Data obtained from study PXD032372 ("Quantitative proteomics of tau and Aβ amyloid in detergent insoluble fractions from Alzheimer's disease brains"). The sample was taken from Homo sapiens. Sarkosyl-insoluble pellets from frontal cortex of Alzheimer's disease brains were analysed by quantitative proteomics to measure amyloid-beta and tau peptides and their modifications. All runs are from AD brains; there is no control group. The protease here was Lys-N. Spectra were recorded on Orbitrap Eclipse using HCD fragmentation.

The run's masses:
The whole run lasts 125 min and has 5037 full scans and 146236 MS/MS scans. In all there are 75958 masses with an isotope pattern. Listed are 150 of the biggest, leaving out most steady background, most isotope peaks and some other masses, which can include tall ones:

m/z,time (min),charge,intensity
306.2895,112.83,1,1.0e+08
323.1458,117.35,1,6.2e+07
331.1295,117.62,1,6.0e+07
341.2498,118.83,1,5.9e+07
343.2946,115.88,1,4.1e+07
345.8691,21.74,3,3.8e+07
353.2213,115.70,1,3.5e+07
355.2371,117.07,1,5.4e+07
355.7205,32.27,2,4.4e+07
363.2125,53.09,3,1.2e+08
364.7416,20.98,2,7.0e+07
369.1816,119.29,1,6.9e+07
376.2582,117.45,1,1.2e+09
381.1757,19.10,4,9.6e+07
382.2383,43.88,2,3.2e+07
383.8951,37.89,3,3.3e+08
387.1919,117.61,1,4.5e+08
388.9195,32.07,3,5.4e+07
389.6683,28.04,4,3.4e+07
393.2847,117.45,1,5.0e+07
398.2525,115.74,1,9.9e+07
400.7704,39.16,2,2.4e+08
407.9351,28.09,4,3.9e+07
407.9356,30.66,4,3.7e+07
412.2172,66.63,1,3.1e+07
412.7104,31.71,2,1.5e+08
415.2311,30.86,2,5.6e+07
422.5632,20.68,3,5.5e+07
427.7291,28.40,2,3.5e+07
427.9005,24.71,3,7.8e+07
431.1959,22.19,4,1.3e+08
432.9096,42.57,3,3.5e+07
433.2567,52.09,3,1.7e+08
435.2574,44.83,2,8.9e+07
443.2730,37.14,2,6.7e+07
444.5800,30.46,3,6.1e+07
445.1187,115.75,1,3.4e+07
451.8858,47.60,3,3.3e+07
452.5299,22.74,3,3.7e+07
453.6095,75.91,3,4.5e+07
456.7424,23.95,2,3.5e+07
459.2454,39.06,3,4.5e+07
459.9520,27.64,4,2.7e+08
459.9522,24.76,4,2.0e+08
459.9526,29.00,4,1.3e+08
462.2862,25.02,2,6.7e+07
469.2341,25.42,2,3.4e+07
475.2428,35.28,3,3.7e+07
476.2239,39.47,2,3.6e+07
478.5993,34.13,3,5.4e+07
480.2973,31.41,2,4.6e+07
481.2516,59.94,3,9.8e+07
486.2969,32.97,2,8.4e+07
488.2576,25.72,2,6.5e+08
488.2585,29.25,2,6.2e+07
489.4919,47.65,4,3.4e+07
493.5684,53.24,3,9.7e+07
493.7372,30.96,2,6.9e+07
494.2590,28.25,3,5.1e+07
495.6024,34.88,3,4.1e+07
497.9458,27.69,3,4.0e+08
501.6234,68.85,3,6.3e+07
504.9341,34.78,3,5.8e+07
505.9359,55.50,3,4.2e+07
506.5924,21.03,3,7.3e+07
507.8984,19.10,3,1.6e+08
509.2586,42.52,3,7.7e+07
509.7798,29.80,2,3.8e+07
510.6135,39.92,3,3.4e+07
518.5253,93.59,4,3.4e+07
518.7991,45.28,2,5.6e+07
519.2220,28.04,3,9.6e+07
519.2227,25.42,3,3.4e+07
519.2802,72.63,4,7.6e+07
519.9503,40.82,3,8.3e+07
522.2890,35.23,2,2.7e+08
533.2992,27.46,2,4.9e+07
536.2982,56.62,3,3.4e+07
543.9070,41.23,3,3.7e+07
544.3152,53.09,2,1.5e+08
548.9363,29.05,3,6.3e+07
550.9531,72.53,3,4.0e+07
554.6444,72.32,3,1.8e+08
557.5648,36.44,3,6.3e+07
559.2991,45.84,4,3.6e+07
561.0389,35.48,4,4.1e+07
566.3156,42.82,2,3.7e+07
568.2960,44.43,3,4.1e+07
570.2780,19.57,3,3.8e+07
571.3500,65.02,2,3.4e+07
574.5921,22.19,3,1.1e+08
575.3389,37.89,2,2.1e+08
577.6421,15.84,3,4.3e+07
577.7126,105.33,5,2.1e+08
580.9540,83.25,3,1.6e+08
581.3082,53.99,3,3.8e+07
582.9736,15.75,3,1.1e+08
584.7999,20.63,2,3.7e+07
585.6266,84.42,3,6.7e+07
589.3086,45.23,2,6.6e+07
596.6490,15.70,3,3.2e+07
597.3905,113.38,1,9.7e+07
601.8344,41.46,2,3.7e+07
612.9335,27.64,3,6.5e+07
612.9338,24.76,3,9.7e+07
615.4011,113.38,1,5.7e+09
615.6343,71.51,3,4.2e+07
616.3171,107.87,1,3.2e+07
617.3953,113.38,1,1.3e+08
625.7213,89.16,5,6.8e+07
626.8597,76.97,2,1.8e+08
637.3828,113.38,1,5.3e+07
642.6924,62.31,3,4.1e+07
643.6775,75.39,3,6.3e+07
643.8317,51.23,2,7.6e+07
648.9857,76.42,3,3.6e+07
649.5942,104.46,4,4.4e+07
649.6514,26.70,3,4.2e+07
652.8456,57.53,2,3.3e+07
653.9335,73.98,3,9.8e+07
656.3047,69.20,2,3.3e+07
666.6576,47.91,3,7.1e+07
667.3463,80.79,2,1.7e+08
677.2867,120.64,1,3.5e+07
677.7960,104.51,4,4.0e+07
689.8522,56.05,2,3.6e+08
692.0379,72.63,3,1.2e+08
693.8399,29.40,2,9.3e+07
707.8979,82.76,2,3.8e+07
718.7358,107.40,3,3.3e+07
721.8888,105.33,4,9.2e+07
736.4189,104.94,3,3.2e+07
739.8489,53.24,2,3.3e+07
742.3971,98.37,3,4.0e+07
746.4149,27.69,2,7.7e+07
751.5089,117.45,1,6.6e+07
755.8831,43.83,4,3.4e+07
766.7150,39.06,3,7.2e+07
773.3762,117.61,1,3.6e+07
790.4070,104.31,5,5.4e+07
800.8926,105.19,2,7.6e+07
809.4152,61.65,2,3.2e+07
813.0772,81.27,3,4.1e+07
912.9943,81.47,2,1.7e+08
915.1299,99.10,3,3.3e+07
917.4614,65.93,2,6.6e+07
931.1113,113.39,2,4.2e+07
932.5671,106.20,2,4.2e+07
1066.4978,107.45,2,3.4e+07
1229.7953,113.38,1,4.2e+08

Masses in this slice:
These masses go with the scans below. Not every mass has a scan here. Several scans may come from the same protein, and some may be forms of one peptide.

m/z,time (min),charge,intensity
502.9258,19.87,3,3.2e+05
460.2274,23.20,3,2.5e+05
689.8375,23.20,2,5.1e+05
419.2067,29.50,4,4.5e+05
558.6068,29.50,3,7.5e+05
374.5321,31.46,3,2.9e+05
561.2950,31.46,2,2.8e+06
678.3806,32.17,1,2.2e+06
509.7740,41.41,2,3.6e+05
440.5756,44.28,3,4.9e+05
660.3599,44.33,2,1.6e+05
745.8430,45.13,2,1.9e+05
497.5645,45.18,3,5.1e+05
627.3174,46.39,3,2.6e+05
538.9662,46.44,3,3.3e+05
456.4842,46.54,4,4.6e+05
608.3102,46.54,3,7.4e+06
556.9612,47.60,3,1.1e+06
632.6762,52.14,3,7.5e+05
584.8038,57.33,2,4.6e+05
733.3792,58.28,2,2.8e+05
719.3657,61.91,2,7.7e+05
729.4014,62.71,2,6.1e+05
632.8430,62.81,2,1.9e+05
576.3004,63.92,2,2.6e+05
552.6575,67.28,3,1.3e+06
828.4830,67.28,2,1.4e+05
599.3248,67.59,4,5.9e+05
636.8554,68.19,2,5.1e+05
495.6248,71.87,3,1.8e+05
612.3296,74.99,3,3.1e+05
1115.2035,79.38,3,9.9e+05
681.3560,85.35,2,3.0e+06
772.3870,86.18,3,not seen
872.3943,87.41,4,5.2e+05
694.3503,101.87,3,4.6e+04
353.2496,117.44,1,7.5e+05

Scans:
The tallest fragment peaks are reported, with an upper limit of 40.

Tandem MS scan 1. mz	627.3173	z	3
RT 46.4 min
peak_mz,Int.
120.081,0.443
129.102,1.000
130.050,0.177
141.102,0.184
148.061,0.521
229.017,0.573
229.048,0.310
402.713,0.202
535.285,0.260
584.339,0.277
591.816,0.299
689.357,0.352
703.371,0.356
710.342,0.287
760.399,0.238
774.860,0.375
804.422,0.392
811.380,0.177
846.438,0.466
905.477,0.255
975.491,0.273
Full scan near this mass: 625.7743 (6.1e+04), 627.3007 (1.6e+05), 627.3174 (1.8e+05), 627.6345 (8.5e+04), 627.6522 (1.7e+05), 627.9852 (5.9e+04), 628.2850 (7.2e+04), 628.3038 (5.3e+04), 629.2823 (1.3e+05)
Explained peaks:
ion	m/z
y6	703.371
y7	804.422
y7 2+	402.713
y8	905.477
b5	584.339
b7	846.438
b8	975.491
y14-NH3 2+	811.380
b3-H2O 2+	141.102
Imm-F	120.081
Candidate: KLGVE[Carbamidomethyl]FDETTADDRKV (very low)
Source protein: Fatty acid-binding protein, heart (FABP3, P05413), if the peptide is right

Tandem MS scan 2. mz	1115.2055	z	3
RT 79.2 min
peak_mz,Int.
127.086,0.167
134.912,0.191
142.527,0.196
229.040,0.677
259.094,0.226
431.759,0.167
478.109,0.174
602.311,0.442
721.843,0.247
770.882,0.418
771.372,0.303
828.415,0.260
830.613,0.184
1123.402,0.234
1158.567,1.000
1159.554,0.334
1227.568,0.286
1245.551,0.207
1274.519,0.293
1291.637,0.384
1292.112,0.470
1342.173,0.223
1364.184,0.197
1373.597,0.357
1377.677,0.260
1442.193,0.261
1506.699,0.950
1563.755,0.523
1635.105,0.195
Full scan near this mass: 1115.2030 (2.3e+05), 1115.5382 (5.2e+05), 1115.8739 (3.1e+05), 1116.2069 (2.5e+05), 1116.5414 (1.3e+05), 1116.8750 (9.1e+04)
Explained peaks:
ion	m/z
b6	602.311
b8	828.415
b11	1158.567
b15 2+	770.882
b23 2+	1227.568
b24 2+	1291.637
b26 2+	1377.677
b27 2+	1442.193
b28 2+	1506.699
y29-H2O 2+	1563.755
b3-H2O 2+	127.086
internal-EE	259.094
Candidate: KAATTEPETTQPEGVVVN[Deamidated]GREEEQTAEEILS (moderate); alternatively KAATTEPETTQ[Deamidated]PEGVVVNGREEEQTAEEILS (very low)
Source protein: Beta-adducin (ADD2, P35612), if the peptide is right

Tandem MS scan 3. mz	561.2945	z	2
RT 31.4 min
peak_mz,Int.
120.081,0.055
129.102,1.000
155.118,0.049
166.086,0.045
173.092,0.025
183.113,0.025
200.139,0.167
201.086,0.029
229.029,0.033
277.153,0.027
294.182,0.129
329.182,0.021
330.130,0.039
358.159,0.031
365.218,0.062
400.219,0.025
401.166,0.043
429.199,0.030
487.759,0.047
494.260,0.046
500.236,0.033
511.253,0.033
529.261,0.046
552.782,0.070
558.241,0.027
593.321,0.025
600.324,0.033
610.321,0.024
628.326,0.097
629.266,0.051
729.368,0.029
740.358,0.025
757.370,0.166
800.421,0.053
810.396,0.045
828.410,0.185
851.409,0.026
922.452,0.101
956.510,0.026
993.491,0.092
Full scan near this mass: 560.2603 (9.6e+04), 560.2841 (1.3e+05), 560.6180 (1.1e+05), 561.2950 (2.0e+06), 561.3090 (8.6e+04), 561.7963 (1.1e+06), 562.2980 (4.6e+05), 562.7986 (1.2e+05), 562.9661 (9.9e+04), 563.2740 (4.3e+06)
Explained peaks:
ion	m/z
y1	166.086
y2	294.182
y3	365.218
y4	494.260
y5	593.321
y7	851.409
y8	922.452
y9	993.491
b2	200.139
b4	400.219
b5	529.261
b6	628.326
b7	757.370
b8	828.410
b9	956.510
y2-NH3	277.153
b2-NH3	183.113
b5-H2O	511.253
b6-H2O	610.321
b8-H2O	810.396
precursor-NH3 2+	552.782
internal-AE-CO	173.092
internal-AE	201.086
internal-EAK	329.182
internal-AEE	330.130
internal-EEV	358.159
internal-AAEE	401.166
internal-AEEV	429.199
Imm-F	120.081
Candidate: KAAEEVEAKF (very high)
Source protein: MICOS complex subunit MIC19 (CHCHD3, Q9NX63)

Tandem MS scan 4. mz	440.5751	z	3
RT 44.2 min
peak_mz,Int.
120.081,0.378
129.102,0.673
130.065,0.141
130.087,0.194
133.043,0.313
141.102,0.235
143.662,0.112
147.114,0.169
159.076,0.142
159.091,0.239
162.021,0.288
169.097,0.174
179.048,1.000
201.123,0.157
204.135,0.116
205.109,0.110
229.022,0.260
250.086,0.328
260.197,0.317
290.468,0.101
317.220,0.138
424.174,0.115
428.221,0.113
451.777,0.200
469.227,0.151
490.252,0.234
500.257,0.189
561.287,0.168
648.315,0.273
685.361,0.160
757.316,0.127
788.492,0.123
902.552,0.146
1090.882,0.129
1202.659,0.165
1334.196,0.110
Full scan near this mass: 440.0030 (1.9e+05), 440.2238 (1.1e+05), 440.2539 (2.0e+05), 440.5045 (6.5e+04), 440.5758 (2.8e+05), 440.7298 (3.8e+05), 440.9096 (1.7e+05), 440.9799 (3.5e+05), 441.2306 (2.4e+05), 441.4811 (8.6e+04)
Explained peaks:
ion	m/z
y1	179.048
y2	250.086
b2 2+	129.102
b7	788.492
b8	902.552
b8 2+	451.777
Imm-F	120.081
Imm-C(cam)	133.043
Candidate: KKATVFLNPAAC[Carbamidomethyl] (high)
Source protein: Acylglycerol kinase, mitochondrial (AGK, Q53H12)

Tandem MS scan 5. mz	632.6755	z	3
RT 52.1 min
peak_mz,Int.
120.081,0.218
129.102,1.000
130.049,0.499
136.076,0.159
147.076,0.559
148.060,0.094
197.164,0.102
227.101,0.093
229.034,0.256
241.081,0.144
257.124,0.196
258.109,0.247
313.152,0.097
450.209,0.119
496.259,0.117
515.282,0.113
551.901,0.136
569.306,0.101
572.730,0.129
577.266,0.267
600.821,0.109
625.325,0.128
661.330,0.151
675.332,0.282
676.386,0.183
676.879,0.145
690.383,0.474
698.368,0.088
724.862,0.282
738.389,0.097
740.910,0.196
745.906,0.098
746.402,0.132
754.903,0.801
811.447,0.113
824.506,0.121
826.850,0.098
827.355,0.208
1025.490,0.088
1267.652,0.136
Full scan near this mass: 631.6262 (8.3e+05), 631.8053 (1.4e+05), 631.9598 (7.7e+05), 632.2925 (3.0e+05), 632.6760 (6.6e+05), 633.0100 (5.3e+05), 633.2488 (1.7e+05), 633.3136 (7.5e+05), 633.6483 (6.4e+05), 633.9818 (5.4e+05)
Explained peaks:
ion	m/z
y1	147.076
b7	824.506
b12 2+	690.383
b13 2+	754.903
b14 2+	811.447
y1-NH3	130.049
y2-H2O	257.124
y2-NH3	258.109
b11-NH3 2+	625.325
b13-H2O 2+	745.906
b13-H2O 2+ isotope	746.402
Candidate: KLLGRQQPDTELEIQQ (high)
Source protein: Isoleucine--tRNA ligase, mitochondrial (IARS2, Q9NSE4)

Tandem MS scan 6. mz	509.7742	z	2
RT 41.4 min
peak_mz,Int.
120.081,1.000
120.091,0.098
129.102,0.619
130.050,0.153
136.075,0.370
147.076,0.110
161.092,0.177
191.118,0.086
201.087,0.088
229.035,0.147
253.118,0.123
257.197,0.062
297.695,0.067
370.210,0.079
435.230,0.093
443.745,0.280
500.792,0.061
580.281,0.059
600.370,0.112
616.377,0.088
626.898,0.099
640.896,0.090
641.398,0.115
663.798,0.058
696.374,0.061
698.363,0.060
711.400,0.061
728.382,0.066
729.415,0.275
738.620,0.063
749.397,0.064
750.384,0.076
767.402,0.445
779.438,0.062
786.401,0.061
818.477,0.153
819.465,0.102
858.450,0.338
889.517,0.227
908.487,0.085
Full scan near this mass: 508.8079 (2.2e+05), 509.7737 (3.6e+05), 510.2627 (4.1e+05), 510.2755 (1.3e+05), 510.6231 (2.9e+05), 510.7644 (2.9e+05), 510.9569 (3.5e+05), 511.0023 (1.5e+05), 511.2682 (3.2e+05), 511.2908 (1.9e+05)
Explained peaks:
ion	m/z
y2	161.092
b6	600.370
b7	729.415
b8	858.450
b7-H2O	711.400
Candidate: KSLLSAEEAA (high)
Source protein: Staphylococcal nuclease domain-containing protein 1 (SND1, Q7KZF4)

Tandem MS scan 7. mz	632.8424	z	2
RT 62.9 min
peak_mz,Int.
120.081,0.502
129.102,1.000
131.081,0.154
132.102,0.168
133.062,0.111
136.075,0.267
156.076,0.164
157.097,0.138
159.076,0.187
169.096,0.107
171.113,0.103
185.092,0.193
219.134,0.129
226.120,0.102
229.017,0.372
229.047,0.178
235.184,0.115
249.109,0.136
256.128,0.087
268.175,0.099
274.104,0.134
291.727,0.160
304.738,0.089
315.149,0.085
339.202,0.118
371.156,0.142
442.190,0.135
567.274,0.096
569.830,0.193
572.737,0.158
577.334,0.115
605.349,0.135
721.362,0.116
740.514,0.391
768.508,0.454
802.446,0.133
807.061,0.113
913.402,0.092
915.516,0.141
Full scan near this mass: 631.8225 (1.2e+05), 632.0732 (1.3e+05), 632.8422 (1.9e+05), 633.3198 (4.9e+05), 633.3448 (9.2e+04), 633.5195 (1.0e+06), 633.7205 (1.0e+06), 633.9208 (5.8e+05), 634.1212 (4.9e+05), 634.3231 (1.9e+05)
Explained peaks:
ion	m/z
y2	249.109
b5	577.334
b7	802.446
b8	915.516
Imm-Y	136.075
Candidate: KATYLPQLTTE (high)
Source protein: Short/branched chain specific acyl-CoA dehydrogenase, mitochondrial (ACADSB, P45954)

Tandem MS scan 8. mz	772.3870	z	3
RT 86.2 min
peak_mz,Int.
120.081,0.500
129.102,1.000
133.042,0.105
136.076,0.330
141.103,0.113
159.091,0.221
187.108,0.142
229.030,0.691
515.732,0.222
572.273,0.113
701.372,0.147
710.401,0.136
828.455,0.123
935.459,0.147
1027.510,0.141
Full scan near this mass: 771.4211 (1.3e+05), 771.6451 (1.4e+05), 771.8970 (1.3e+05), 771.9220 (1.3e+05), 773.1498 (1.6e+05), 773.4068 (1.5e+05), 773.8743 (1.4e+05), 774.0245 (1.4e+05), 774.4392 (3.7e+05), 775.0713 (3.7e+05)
Explained peaks: nothing assigned
Candidate: unidentified

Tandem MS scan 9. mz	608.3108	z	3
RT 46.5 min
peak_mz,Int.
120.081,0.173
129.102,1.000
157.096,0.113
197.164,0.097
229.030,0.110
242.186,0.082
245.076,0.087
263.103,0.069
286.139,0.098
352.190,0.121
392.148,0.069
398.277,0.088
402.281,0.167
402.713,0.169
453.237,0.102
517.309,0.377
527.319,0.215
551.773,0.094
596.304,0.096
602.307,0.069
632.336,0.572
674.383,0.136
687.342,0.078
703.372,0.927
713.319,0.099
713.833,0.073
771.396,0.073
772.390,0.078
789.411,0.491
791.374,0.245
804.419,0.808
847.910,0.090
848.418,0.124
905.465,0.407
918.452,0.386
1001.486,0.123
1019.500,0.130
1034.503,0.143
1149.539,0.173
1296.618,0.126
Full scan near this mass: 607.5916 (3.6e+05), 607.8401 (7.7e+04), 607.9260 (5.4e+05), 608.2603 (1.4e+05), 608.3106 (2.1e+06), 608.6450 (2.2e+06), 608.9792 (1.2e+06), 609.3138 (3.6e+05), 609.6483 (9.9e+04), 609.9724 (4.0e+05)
Explained peaks:
ion	m/z
y3	402.281
y4	517.309
y5	632.336
y6	703.372
y6 2+	352.190
y7	804.419
y7 2+	402.713
y8	905.465
y8 2+	453.237
y9	1034.503
y10	1149.539
y11	1296.618
y12 2+	713.319
y14 2+	791.374
y15 2+	847.910
b2	242.186
b4	398.277
b5	527.319
b6	674.383
b7	789.411
b8	918.452
b9	1019.500
b11 2+	596.304
b7-H2O	771.396
b7-NH3	772.390
b9-H2O	1001.486
b10-H2O 2+	551.773
precursor-H2O 3+	602.307
internal-GV-CO	129.102
internal-GV	157.096
internal-DE	245.076
internal-FD	263.103
internal-GVE	286.139
Imm-F	120.081
y15 2+ isotope	848.418
Candidate: KLGVEFDETTADDRKV (very high)
Source protein: Fatty acid-binding protein, heart (FABP3, P05413)

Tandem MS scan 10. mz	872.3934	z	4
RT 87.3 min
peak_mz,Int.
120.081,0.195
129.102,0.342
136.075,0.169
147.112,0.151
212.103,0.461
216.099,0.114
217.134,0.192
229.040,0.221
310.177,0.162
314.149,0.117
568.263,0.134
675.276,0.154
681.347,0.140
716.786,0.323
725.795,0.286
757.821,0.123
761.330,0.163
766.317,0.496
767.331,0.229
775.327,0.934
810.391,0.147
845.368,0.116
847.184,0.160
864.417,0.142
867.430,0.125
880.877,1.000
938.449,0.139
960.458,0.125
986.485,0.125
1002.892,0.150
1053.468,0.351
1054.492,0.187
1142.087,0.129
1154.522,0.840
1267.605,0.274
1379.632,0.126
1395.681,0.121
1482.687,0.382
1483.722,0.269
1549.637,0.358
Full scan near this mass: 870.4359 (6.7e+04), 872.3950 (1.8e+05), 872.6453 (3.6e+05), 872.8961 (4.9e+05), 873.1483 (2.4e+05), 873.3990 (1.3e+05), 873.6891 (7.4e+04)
Explained peaks:
ion	m/z
y1	147.112
y2	310.177
y4	568.263
y5	681.347
y6	810.391
y7	938.449
y8	1053.468
y9	1154.522
y10	1267.605
y11	1395.681
y12	1482.687
b12 2+	675.276
b13 2+	725.795
b14	1549.637
b14 2+	775.327
b16 2+	880.877
y1-H2O	129.102
y16-H2O 2+	960.458
b13-H2O 2+	716.786
b14-H2O 2+	766.317
internal-PN	212.103
internal-SQ	216.099
Imm-F	120.081
Imm-Y	136.075
Candidate: KGDEDTKDDSEETVPNPFSQLTDQELEEYK (very high)
Source protein: Beta-adducin (ADD2, P35612)

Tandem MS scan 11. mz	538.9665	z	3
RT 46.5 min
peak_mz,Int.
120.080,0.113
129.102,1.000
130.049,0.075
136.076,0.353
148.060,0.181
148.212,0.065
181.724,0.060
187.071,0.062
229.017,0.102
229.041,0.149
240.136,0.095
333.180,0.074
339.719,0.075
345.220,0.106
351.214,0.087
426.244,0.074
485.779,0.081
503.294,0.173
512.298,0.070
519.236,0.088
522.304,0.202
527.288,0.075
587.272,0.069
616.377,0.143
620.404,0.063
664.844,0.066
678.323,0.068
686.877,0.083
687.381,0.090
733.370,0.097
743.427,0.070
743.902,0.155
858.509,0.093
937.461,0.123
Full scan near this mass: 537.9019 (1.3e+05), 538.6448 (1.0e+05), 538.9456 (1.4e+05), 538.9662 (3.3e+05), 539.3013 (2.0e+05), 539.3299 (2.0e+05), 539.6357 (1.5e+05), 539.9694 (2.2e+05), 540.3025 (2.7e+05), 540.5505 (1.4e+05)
Explained peaks:
ion	m/z
y1	148.060
y3	333.180
y5	519.236
y7	733.370
y9	937.461
y14 2+	743.902
b6 2+	339.719
y1-H2O	130.049
y2-H2O	187.071
Imm-F	120.080
Candidate: KTVIVHGFTLGEKGE (high)
Source protein: Isoleucine--tRNA ligase, mitochondrial (IARS2, Q9NSE4)

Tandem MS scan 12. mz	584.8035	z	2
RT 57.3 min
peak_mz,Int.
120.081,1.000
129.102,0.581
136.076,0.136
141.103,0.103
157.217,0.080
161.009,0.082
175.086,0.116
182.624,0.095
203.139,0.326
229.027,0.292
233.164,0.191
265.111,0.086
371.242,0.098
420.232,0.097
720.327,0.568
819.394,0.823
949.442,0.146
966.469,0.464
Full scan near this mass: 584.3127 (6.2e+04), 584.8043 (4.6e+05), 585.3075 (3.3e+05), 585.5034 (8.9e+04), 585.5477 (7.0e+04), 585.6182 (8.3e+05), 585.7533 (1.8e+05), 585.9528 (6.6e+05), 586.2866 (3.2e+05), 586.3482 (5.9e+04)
Explained peaks:
ion	m/z
y2	203.139
b3	420.232
b6	720.327
b7	819.394
b8	966.469
b8-NH3	949.442
Imm-F	120.081
Imm-Y	136.076
Candidate: KQYGNEVFLA (high)
Source protein: T-complex protein 1 subunit theta (CCT8, P50990)

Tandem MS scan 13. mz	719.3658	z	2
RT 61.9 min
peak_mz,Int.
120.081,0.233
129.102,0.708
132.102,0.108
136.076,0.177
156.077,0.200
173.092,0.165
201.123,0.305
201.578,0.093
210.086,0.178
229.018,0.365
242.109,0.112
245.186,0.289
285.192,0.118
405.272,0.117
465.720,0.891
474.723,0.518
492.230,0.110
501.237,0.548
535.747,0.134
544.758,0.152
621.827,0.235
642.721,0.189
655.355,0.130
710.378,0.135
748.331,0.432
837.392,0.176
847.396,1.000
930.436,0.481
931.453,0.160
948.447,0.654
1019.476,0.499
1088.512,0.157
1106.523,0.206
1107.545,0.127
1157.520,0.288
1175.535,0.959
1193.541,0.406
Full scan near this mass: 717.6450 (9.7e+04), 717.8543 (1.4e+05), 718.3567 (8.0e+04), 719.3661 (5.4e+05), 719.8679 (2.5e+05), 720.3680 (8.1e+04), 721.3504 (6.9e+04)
Explained peaks:
ion	m/z
y1	132.102
y2	245.186
b3	285.192
b7	748.331
b8	847.396
b9	948.447
b9 2+	474.723
b10	1019.476
b11	1106.523
b12	1193.541
b9-H2O	930.436
b9-H2O 2+	465.720
b10-H2O 2+	501.237
b11-H2O	1088.512
b11-H2O 2+	544.758
b12-H2O	1175.535
internal-TA	173.092
internal-VT	201.123
Candidate: KGVSC[Carbamidomethyl]SEVTASSLI (very high)
Source protein: Beta-adducin (ADD2, P35612)

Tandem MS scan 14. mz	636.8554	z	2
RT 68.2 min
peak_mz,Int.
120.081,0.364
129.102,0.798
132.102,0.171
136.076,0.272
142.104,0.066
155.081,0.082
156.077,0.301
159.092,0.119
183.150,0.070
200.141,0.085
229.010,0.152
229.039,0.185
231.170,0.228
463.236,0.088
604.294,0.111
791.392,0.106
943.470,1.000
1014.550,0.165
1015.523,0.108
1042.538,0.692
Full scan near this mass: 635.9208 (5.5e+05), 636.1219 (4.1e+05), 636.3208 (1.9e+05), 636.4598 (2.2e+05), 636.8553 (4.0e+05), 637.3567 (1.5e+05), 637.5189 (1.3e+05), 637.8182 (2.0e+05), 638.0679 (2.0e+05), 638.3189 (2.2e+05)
Explained peaks:
ion	m/z
y1	132.102
y2	231.170
b2	200.141
b9	943.470
b10	1042.538
b9-H2O 2+	463.236
a10	1014.550
Candidate: KAVLEEGTDVVI (high)
Source protein: Isoleucine--tRNA ligase, mitochondrial (IARS2, Q9NSE4)

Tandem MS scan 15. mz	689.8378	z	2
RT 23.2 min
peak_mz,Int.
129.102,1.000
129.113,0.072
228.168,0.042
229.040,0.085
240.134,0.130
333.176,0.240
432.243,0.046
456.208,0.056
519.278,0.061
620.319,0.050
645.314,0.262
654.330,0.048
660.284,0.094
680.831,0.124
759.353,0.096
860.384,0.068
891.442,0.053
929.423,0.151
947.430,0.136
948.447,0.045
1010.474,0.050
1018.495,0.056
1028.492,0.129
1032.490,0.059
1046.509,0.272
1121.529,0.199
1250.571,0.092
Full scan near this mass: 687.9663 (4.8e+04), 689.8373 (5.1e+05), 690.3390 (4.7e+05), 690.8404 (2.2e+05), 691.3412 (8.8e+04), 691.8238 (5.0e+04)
Explained peaks:
ion	m/z
y3	333.176
y4	432.243
y5	519.278
y6	620.319
y9	891.442
y11	1121.529
y12	1250.571
b6	660.284
b7	759.353
b8	860.384
b9	947.430
b10	1046.509
b12 2+	645.314
b2-H2O	240.134
b9-H2O	929.423
b10-H2O	1028.492
precursor-H2O 2+	680.831
internal-VK	228.168
Candidate: KETEGDVTSVKDA (very high)
Source protein: T-complex protein 1 subunit theta (CCT8, P50990)

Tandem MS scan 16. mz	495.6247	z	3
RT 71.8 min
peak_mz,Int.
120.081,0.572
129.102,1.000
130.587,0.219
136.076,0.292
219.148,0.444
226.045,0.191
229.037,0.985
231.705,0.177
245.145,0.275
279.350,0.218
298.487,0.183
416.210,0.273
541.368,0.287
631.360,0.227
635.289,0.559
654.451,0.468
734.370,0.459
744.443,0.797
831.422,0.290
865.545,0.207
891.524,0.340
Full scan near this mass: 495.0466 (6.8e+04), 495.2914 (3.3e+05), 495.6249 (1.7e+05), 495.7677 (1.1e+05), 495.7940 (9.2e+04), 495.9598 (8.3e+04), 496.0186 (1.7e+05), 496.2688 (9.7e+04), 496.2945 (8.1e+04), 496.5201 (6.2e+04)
Explained peaks:
ion	m/z
y5	635.289
y6	734.370
y7	831.422
y7 2+	416.210
b5	541.368
b6	654.451
Candidate: KLVLSLPVNVRC[Carbamidomethyl]S (high)
Source protein: DBH-like monooxygenase protein 1 (MOXD1, Q6UVY6)

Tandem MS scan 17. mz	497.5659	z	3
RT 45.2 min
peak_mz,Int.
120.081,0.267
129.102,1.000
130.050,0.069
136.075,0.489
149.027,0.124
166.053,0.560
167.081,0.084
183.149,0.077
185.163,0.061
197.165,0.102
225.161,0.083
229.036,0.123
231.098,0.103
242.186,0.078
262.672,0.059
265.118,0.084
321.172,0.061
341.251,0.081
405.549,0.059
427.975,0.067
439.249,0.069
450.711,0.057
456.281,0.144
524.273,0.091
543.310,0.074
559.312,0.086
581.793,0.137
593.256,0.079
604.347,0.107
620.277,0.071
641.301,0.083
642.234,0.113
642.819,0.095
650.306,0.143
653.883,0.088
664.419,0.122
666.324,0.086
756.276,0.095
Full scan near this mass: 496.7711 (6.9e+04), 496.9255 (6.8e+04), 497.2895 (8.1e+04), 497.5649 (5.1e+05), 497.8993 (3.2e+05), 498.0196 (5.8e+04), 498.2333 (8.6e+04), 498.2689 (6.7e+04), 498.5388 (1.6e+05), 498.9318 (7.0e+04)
Explained peaks:
ion	m/z
y1	166.053
b2	242.186
b3	341.251
b4	456.281
b5	543.310
b9 2+	524.273
b10 2+	581.793
y2-CH4SO	265.118
b2-NH3	225.161
b4-NH3	439.249
Imm-F	120.081
Imm-Y	136.075
Candidate: KLVDSKNFDDYM[Oxidation] (very high)
Source protein: Fatty acid-binding protein, heart (FABP3, P05413)

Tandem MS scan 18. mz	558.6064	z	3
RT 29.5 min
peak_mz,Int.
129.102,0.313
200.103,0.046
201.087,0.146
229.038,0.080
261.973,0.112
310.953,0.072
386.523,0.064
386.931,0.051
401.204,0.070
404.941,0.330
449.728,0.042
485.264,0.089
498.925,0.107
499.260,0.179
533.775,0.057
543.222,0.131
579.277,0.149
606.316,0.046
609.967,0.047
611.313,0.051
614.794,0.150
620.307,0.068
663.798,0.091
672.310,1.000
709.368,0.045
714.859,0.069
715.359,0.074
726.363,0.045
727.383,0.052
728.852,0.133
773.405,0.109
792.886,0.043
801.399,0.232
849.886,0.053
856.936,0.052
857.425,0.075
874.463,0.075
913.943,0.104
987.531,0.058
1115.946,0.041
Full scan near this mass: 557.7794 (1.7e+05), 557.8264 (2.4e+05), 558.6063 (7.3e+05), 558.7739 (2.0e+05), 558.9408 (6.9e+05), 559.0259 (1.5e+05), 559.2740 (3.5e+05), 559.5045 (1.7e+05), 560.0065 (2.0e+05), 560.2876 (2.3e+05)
Explained peaks:
ion	m/z
b6	801.399
b6 2+	401.204
b7 2+	449.728
b8 2+	499.260
b9 2+	579.277
b10 2+	614.794
b11 2+	672.310
b12 2+	728.852
b13 2+	792.886
y2-H2O	200.103
y2-NH3	201.087
b11-NH3 2+	663.798
a6	773.405
internal-PVC[Carbamidomethyl]AD	543.222
Candidate: KRYESHPVC[Carbamidomethyl]ADLQA (very high)
Source protein: MICOS complex subunit MIC19 (CHCHD3, Q9NX63)

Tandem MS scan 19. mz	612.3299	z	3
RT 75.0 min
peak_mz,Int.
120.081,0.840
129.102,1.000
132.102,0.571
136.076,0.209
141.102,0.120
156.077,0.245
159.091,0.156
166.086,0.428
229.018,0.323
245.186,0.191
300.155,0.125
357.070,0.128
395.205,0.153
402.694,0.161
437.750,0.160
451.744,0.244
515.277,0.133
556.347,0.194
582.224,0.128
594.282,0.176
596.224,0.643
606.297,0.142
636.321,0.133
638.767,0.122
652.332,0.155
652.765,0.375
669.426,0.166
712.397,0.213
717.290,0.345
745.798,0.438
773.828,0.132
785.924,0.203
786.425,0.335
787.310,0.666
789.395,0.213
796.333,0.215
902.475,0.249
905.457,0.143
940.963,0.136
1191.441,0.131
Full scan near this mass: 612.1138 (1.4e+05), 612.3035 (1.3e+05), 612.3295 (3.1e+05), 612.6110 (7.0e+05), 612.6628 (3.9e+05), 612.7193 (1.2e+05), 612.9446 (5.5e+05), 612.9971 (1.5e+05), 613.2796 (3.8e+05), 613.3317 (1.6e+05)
Explained peaks:
ion	m/z
y1	166.086
y8	905.457
b6	556.347
b7	669.426
b15 2+	712.397
b16 2+	785.924
Imm-F	120.081
b16 2+ isotope	786.425
Candidate: KILGSGISSSSVLHGM[Oxidation]VF (high)
Source protein: T-complex protein 1 subunit theta (CCT8, P50990)

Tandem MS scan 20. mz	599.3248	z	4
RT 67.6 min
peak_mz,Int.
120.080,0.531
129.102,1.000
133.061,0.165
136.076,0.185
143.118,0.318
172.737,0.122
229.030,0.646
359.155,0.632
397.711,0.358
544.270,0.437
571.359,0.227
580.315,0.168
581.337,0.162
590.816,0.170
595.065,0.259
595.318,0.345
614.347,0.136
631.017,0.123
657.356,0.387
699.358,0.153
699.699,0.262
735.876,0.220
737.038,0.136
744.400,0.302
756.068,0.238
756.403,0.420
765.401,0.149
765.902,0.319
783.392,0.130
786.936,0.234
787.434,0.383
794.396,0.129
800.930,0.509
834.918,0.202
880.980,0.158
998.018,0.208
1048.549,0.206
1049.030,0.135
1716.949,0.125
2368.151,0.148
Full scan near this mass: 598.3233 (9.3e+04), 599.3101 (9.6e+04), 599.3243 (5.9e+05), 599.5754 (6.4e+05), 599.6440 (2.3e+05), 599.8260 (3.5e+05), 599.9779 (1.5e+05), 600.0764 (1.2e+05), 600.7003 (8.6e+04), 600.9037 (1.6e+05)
Explained peaks:
ion	m/z
y1	133.061
y3	359.155
y5	544.270
y6	657.356
y7 2+	397.711
y16 2+	880.980
y18 2+	998.018
y19 2+	1048.549
y19 3+	699.358
y21 3+	756.068
b14 2+	744.400
b15 2+	800.930
b14-NH3 2+	735.876
precursor-NH3 4+	595.065
Imm-F	120.080
precursor-NH3 4+ isotope	595.318
y19 3+ isotope	699.699
y21 3+ isotope	756.403
Candidate: KGITSFLVDRDTPGLHIGKPEN (high)
Source protein: Short/branched chain specific acyl-CoA dehydrogenase, mitochondrial (ACADSB, P45954)

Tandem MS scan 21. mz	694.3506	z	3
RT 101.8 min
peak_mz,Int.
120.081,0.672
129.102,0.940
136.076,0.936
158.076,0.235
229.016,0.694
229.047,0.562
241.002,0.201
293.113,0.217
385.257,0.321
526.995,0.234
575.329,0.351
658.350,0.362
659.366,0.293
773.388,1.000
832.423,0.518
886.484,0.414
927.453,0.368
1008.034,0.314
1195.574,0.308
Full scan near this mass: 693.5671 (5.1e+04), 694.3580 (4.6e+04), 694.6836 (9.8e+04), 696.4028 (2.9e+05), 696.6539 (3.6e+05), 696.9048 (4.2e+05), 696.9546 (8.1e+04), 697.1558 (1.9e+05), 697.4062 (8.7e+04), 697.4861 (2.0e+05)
Explained peaks:
ion	m/z
y3	385.257
y7	886.484
b7	832.423
b10	1195.574
internal-YE	293.113
Imm-F	120.081
Imm-Y	136.076
Candidate: KEQLGEFYEALDC[Carbamidomethyl]LRIP (high)
Source protein: Alpha-1-acid glycoprotein 1 (ORM1, P02763)

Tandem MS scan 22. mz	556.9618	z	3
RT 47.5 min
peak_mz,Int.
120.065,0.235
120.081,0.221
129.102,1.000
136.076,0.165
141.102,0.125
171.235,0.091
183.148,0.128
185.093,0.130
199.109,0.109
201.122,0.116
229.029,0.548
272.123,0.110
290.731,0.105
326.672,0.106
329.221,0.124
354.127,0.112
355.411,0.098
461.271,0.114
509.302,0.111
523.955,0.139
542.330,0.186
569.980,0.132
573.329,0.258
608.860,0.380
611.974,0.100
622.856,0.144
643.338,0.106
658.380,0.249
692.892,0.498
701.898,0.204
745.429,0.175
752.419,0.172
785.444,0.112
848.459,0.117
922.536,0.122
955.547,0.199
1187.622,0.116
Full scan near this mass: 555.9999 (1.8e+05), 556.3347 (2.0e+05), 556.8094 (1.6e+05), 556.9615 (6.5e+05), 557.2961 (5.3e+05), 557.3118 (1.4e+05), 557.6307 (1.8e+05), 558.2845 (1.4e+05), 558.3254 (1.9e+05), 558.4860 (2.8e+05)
Explained peaks:
ion	m/z
y1	120.065
y3	354.127
b3	329.221
b6	542.330
b10 2+	509.302
b11 2+	573.329
b12 2+	622.856
b13 2+	658.380
b14 2+	701.898
b2-NH3	199.109
b14-H2O 2+	692.892
Imm-F	120.081
Candidate: KSLGVGFATRQVASM[Oxidation]T (very high)
Source protein: Fatty acid-binding protein, heart (FABP3, P05413)

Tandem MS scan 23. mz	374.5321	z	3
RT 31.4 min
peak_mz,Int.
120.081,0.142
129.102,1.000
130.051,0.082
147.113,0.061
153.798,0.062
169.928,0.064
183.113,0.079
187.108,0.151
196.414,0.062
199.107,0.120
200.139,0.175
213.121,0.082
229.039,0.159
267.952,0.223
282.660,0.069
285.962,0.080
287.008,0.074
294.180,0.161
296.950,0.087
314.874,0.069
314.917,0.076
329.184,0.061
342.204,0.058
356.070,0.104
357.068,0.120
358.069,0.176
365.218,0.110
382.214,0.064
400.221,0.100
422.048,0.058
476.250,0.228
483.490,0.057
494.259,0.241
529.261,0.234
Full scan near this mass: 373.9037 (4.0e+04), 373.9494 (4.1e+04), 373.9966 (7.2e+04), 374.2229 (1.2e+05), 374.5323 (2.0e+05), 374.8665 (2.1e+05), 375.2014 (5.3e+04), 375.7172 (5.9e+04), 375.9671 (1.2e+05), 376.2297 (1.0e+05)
Same neutral mass as scan 3, in a different charge state and at about the same time. Recurring here: that scan's b2, b4, b5, y2, y3 and y4.
Explained peaks:
ion	m/z
y2	294.180
y3	365.218
y3 2+	183.113
y4	494.259
b2	200.139
b4	400.221
b5	529.261
y4-H2O	476.250
b4-H2O	382.214
internal-EAK	329.184
Imm-F	120.081
Candidate: KAAEEVEAKF (very high)
Source protein: MICOS complex subunit MIC19 (CHCHD3, Q9NX63)

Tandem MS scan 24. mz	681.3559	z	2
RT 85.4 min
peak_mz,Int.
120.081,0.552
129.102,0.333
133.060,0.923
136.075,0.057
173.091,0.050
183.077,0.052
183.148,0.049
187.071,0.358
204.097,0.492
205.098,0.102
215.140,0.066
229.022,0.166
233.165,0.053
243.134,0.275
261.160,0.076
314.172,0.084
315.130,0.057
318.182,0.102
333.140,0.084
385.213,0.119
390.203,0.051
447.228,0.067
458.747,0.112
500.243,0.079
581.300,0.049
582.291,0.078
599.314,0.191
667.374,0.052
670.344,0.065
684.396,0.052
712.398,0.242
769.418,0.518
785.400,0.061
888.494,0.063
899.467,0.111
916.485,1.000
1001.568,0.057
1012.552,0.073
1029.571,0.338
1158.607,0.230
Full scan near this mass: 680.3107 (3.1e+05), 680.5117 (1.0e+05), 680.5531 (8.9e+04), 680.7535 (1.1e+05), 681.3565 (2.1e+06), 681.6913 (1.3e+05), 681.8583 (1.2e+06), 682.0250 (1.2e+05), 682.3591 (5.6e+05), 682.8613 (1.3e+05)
Explained peaks:
ion	m/z
y1	133.060
y2	204.097
y3	333.140
b4	500.243
b5	599.314
b6	712.398
b7	769.418
b8	916.485
b8 2+	458.747
b9	1029.571
b10	1158.607
y2-NH3	187.071
y3-H2O	315.130
b5-H2O	581.300
b5-NH3	582.291
b8-NH3	899.467
b9-NH3	1012.552
a8	888.494
internal-GF	205.098
internal-LE-CO	215.140
internal-FL-CO	233.165
internal-LE	243.134
internal-FL	261.160
internal-LEA	314.172
internal-LGF	318.182
internal-FLE	390.203
Imm-F	120.081
Candidate: KQQDVLGFLEAN (very high)
Source protein: Adapter SH3BGRL (SH3BGRL, O75368)

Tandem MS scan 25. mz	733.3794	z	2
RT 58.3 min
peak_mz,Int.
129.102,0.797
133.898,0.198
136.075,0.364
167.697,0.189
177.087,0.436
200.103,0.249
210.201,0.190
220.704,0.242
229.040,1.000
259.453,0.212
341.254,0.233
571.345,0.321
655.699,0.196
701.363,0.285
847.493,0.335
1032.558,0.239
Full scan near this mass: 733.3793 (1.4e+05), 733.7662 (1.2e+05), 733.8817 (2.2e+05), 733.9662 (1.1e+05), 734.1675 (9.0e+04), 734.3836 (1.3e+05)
Explained peaks:
ion	m/z
y2	177.087
b3	341.254
b5	571.345
b7	847.493
b9	1032.558
Imm-Y	136.075
Candidate: KVITEYLNAQESA (high)
Source protein: Staphylococcal nuclease domain-containing protein 1 (SND1, Q7KZF4)

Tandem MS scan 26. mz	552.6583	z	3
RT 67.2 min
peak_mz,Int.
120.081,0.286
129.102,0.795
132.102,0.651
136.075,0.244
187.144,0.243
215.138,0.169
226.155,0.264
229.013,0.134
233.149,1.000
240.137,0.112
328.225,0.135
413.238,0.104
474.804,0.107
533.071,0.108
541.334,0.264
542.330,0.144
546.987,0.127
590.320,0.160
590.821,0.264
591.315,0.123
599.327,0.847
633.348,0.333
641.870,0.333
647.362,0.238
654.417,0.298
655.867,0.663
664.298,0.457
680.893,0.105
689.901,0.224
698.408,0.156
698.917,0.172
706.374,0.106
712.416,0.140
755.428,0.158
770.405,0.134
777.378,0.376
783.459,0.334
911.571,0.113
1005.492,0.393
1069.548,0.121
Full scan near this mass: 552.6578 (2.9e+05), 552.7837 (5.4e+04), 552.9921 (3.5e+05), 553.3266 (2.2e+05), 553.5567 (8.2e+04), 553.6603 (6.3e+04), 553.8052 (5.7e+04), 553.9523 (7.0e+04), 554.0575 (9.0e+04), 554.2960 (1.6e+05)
Explained peaks:
ion	m/z
y1	132.102
y2	233.149
b2	226.155
b5	541.334
b6	654.417
b7	783.459
b11 2+	599.327
b12 2+	655.867
b13 2+	712.416
y2-H2O	215.138
y3-H2O	328.225
y14-H2O 2+	755.428
b11-H2O 2+	590.320
precursor-NH3 3+	546.987
internal-PTTI	413.238
Candidate: KPTTIIEKNGDILTL (very high)
Source protein: Fatty acid-binding protein, heart (FABP3, P05413)

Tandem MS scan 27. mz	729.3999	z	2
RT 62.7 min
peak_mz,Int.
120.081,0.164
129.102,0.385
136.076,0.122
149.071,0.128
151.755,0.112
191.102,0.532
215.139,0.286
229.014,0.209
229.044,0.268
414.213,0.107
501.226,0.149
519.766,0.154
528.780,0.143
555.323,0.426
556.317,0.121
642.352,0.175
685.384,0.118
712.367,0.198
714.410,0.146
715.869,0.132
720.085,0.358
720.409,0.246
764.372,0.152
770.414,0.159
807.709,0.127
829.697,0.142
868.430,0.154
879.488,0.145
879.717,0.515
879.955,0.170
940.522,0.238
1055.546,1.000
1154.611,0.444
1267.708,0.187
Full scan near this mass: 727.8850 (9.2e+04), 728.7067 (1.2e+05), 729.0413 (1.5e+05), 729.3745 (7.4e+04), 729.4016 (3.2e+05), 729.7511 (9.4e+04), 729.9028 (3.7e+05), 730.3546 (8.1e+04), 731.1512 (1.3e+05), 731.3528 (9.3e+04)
Explained peaks:
ion	m/z
y2	191.102
b5	555.323
b6	642.352
b7	770.414
b9	940.522
b10	1055.546
b11	1154.611
b12	1267.708
b10-NH3 2+	519.766
internal-LT	215.139
Candidate: KAQQVSQGLDVLTA (very high)
Source protein: Vinculin (VCL, P18206)

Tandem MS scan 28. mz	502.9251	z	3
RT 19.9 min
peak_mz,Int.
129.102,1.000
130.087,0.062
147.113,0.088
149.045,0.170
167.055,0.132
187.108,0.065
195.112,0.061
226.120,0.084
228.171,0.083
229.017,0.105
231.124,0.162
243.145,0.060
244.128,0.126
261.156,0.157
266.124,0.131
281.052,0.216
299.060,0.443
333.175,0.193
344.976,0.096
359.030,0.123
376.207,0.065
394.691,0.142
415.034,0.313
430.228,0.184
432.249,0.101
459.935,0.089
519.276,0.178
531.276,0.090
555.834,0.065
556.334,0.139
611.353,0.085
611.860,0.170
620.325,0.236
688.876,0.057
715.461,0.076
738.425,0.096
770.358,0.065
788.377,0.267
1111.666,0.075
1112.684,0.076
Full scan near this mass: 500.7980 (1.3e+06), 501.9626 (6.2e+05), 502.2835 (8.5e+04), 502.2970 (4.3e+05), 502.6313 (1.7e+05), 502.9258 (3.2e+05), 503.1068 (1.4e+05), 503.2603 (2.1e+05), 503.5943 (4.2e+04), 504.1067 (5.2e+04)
Against scan 15, this peptide measures about 128.09 Da heavier. Recurring here: that scan's y3, y4, y5 and y6. Moved by the same mass: that scan's b6 to 788.377 (b7 here).
Explained peaks:
ion	m/z
y3	333.175
y4	432.249
y5	519.276
y6	620.325
b2 2+	129.102
b7	788.377
b7 2+	394.691
b7-H2O	770.358
internal-SVKD	430.228
Candidate: KKETEGDVTSVKDA (high)
Source protein: T-complex protein 1 subunit theta (CCT8, P50990)

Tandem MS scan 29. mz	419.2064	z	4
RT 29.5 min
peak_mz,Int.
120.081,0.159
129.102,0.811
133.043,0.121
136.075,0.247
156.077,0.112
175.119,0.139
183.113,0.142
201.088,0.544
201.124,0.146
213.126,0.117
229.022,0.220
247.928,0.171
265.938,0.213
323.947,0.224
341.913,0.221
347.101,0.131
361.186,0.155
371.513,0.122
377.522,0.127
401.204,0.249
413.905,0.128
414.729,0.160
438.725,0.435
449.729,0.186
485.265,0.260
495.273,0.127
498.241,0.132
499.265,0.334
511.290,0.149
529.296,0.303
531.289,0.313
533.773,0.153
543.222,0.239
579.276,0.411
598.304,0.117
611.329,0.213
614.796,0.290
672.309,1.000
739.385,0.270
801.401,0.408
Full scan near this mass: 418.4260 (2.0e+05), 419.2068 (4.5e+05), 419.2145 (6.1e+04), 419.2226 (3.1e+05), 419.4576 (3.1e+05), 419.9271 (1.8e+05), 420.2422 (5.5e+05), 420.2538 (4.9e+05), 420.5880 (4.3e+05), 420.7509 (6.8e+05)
The same neutral mass as scan 18, in a different charge state and at about the same time. Shared peaks include scan 18's b6, b6 2+, b7 2+, b8 2+, b9 2+, b10 2+ and b11 2+.
Explained peaks:
ion	m/z
b6	801.401
b6 2+	401.204
b7 2+	449.729
b8 2+	499.265
b9 2+	579.276
b10 2+	614.796
b11 2+	672.309
y2-NH3	201.088
internal-C[Carbamidomethyl]AD	347.101
internal-PVC[Carbamidomethyl]AD	543.222
Imm-C(cam)	133.043
Imm-Y	136.075
Candidate: KRYESHPVC[Carbamidomethyl]ADLQA (high)
Source protein: MICOS complex subunit MIC19 (CHCHD3, Q9NX63)

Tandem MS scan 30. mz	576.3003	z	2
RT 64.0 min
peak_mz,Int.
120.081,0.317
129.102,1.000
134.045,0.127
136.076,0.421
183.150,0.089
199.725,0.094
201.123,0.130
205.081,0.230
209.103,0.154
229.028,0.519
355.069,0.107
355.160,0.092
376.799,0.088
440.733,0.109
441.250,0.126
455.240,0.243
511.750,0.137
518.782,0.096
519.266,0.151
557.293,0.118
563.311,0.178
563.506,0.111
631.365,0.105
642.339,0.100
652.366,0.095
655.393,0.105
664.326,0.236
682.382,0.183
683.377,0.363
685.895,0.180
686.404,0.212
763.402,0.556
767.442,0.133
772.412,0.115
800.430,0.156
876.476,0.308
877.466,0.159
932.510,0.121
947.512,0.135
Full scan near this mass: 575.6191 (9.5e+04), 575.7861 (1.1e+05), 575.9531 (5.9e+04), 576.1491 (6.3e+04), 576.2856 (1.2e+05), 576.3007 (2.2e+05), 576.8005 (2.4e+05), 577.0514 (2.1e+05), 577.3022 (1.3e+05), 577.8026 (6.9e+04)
Explained peaks:
ion	m/z
y1	134.045
y2	205.081
b6	664.326
b7	763.402
b8	876.476
b9	947.512
Imm-Y	136.076
Candidate: KSGDLYVLAAD (very high)
Source protein: Isoleucine--tRNA ligase, mitochondrial (IARS2, Q9NSE4)

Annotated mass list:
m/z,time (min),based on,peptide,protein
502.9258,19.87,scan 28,KKETEGDVTSVKDA,CCT8
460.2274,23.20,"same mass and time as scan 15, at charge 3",KETEGDVTSVKDA,CCT8
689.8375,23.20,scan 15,KETEGDVTSVKDA,CCT8
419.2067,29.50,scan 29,KRYESHPVC[Carbamidomethyl]ADLQA,CHCHD3
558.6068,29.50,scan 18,KRYESHPVC[Carbamidomethyl]ADLQA,CHCHD3
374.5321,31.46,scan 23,KAAEEVEAKF,CHCHD3
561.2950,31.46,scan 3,KAAEEVEAKF,CHCHD3
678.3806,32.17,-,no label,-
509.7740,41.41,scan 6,KSLLSAEEAA,SND1
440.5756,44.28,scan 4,KKATVFLNPAAC[Carbamidomethyl],AGK
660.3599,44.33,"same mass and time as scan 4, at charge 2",KKATVFLNPAAC[Carbamidomethyl],AGK
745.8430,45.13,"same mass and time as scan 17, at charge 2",KLVDSKNFDDYM[Oxidation],FABP3
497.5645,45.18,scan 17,KLVDSKNFDDYM[Oxidation],FABP3
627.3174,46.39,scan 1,KLGVE[Carbamidomethyl]FDETTADDRKV (only a guess),"FABP3, if the peptide is right"
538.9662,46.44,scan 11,KTVIVHGFTLGEKGE,IARS2
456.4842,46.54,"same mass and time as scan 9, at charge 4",KLGVEFDETTADDRKV,FABP3
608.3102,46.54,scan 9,KLGVEFDETTADDRKV,FABP3
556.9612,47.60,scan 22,KSLGVGFATRQVASM[Oxidation]T,FABP3
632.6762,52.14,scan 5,KLLGRQQPDTELEIQQ,IARS2
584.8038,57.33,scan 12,KQYGNEVFLA,CCT8
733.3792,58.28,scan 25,KVITEYLNAQESA,SND1
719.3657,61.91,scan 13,KGVSC[Carbamidomethyl]SEVTASSLI,ADD2
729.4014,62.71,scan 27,KAQQVSQGLDVLTA,VCL
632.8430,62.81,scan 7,KATYLPQLTTE,ACADSB
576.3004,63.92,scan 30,KSGDLYVLAAD,IARS2
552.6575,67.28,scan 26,KPTTIIEKNGDILTL,FABP3
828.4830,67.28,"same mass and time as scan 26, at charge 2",KPTTIIEKNGDILTL,FABP3
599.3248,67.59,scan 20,KGITSFLVDRDTPGLHIGKPEN,ACADSB
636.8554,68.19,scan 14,KAVLEEGTDVVI,IARS2
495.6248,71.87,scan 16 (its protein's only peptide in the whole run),KLVLSLPVNVRC[Carbamidomethyl]S,MOXD1 (rests on one peptide)
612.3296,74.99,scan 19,KILGSGISSSSVLHGM[Oxidation]VF,CCT8
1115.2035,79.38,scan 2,KAATTEPETTQPEGVVVN[Deamidated]GREEEQTAEEILS (uncertain),"ADD2, if the peptide is right"
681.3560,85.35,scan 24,KQQDVLGFLEAN,SH3BGRL
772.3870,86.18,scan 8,no label,-
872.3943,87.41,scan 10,KGDEDTKDDSEETVPNPFSQLTDQELEEYK,ADD2
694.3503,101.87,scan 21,KEQLGEFYEALDC[Carbamidomethyl]LRIP,ORM1
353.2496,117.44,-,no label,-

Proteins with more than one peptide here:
- Scans 3, 18, 23 and 29: 2 peptides of MICOS complex subunit MIC19 (CHCHD3, Q9NX63). These scans cover residues 165-188 of its 227 residues.
- Scans 5, 11, 14 and 30: 4 peptides of Isoleucine--tRNA ligase, mitochondrial (IARS2, Q9NSE4). These scans cover residues 74-89, 325-335, 433-444 and 649-663 of its 1012 residues.
- Scans 6 and 25: 2 peptides of Staphylococcal nuclease domain-containing protein 1 (SND1, Q7KZF4). These scans cover residues 641-650 and 873-885 of its 910 residues.
- Scans 7 and 20: 2 peptides of Short/branched chain specific acyl-CoA dehydrogenase, mitochondrial (ACADSB, P45954). These scans cover residues 159-169 and 230-251 of its 432 residues.
- Scans 9, 17, 22 and 26: 4 peptides of Fatty acid-binding protein, heart (FABP3, P05413). These scans cover residues 10-52 and 66-81 of its 133 residues. Scan 1 may belong here too.
- Scans 10 and 13: 2 peptides of Beta-adducin (ADD2, P35612). These scans cover residues 173-186 and 540-569 of its 726 residues. Scan 2 may belong here too.
- Scans 12, 15, 19 and 28: 4 peptides of T-complex protein 1 subunit theta (CCT8, P50990). These scans cover residues 171-180 and 206-237 of its 548 residues.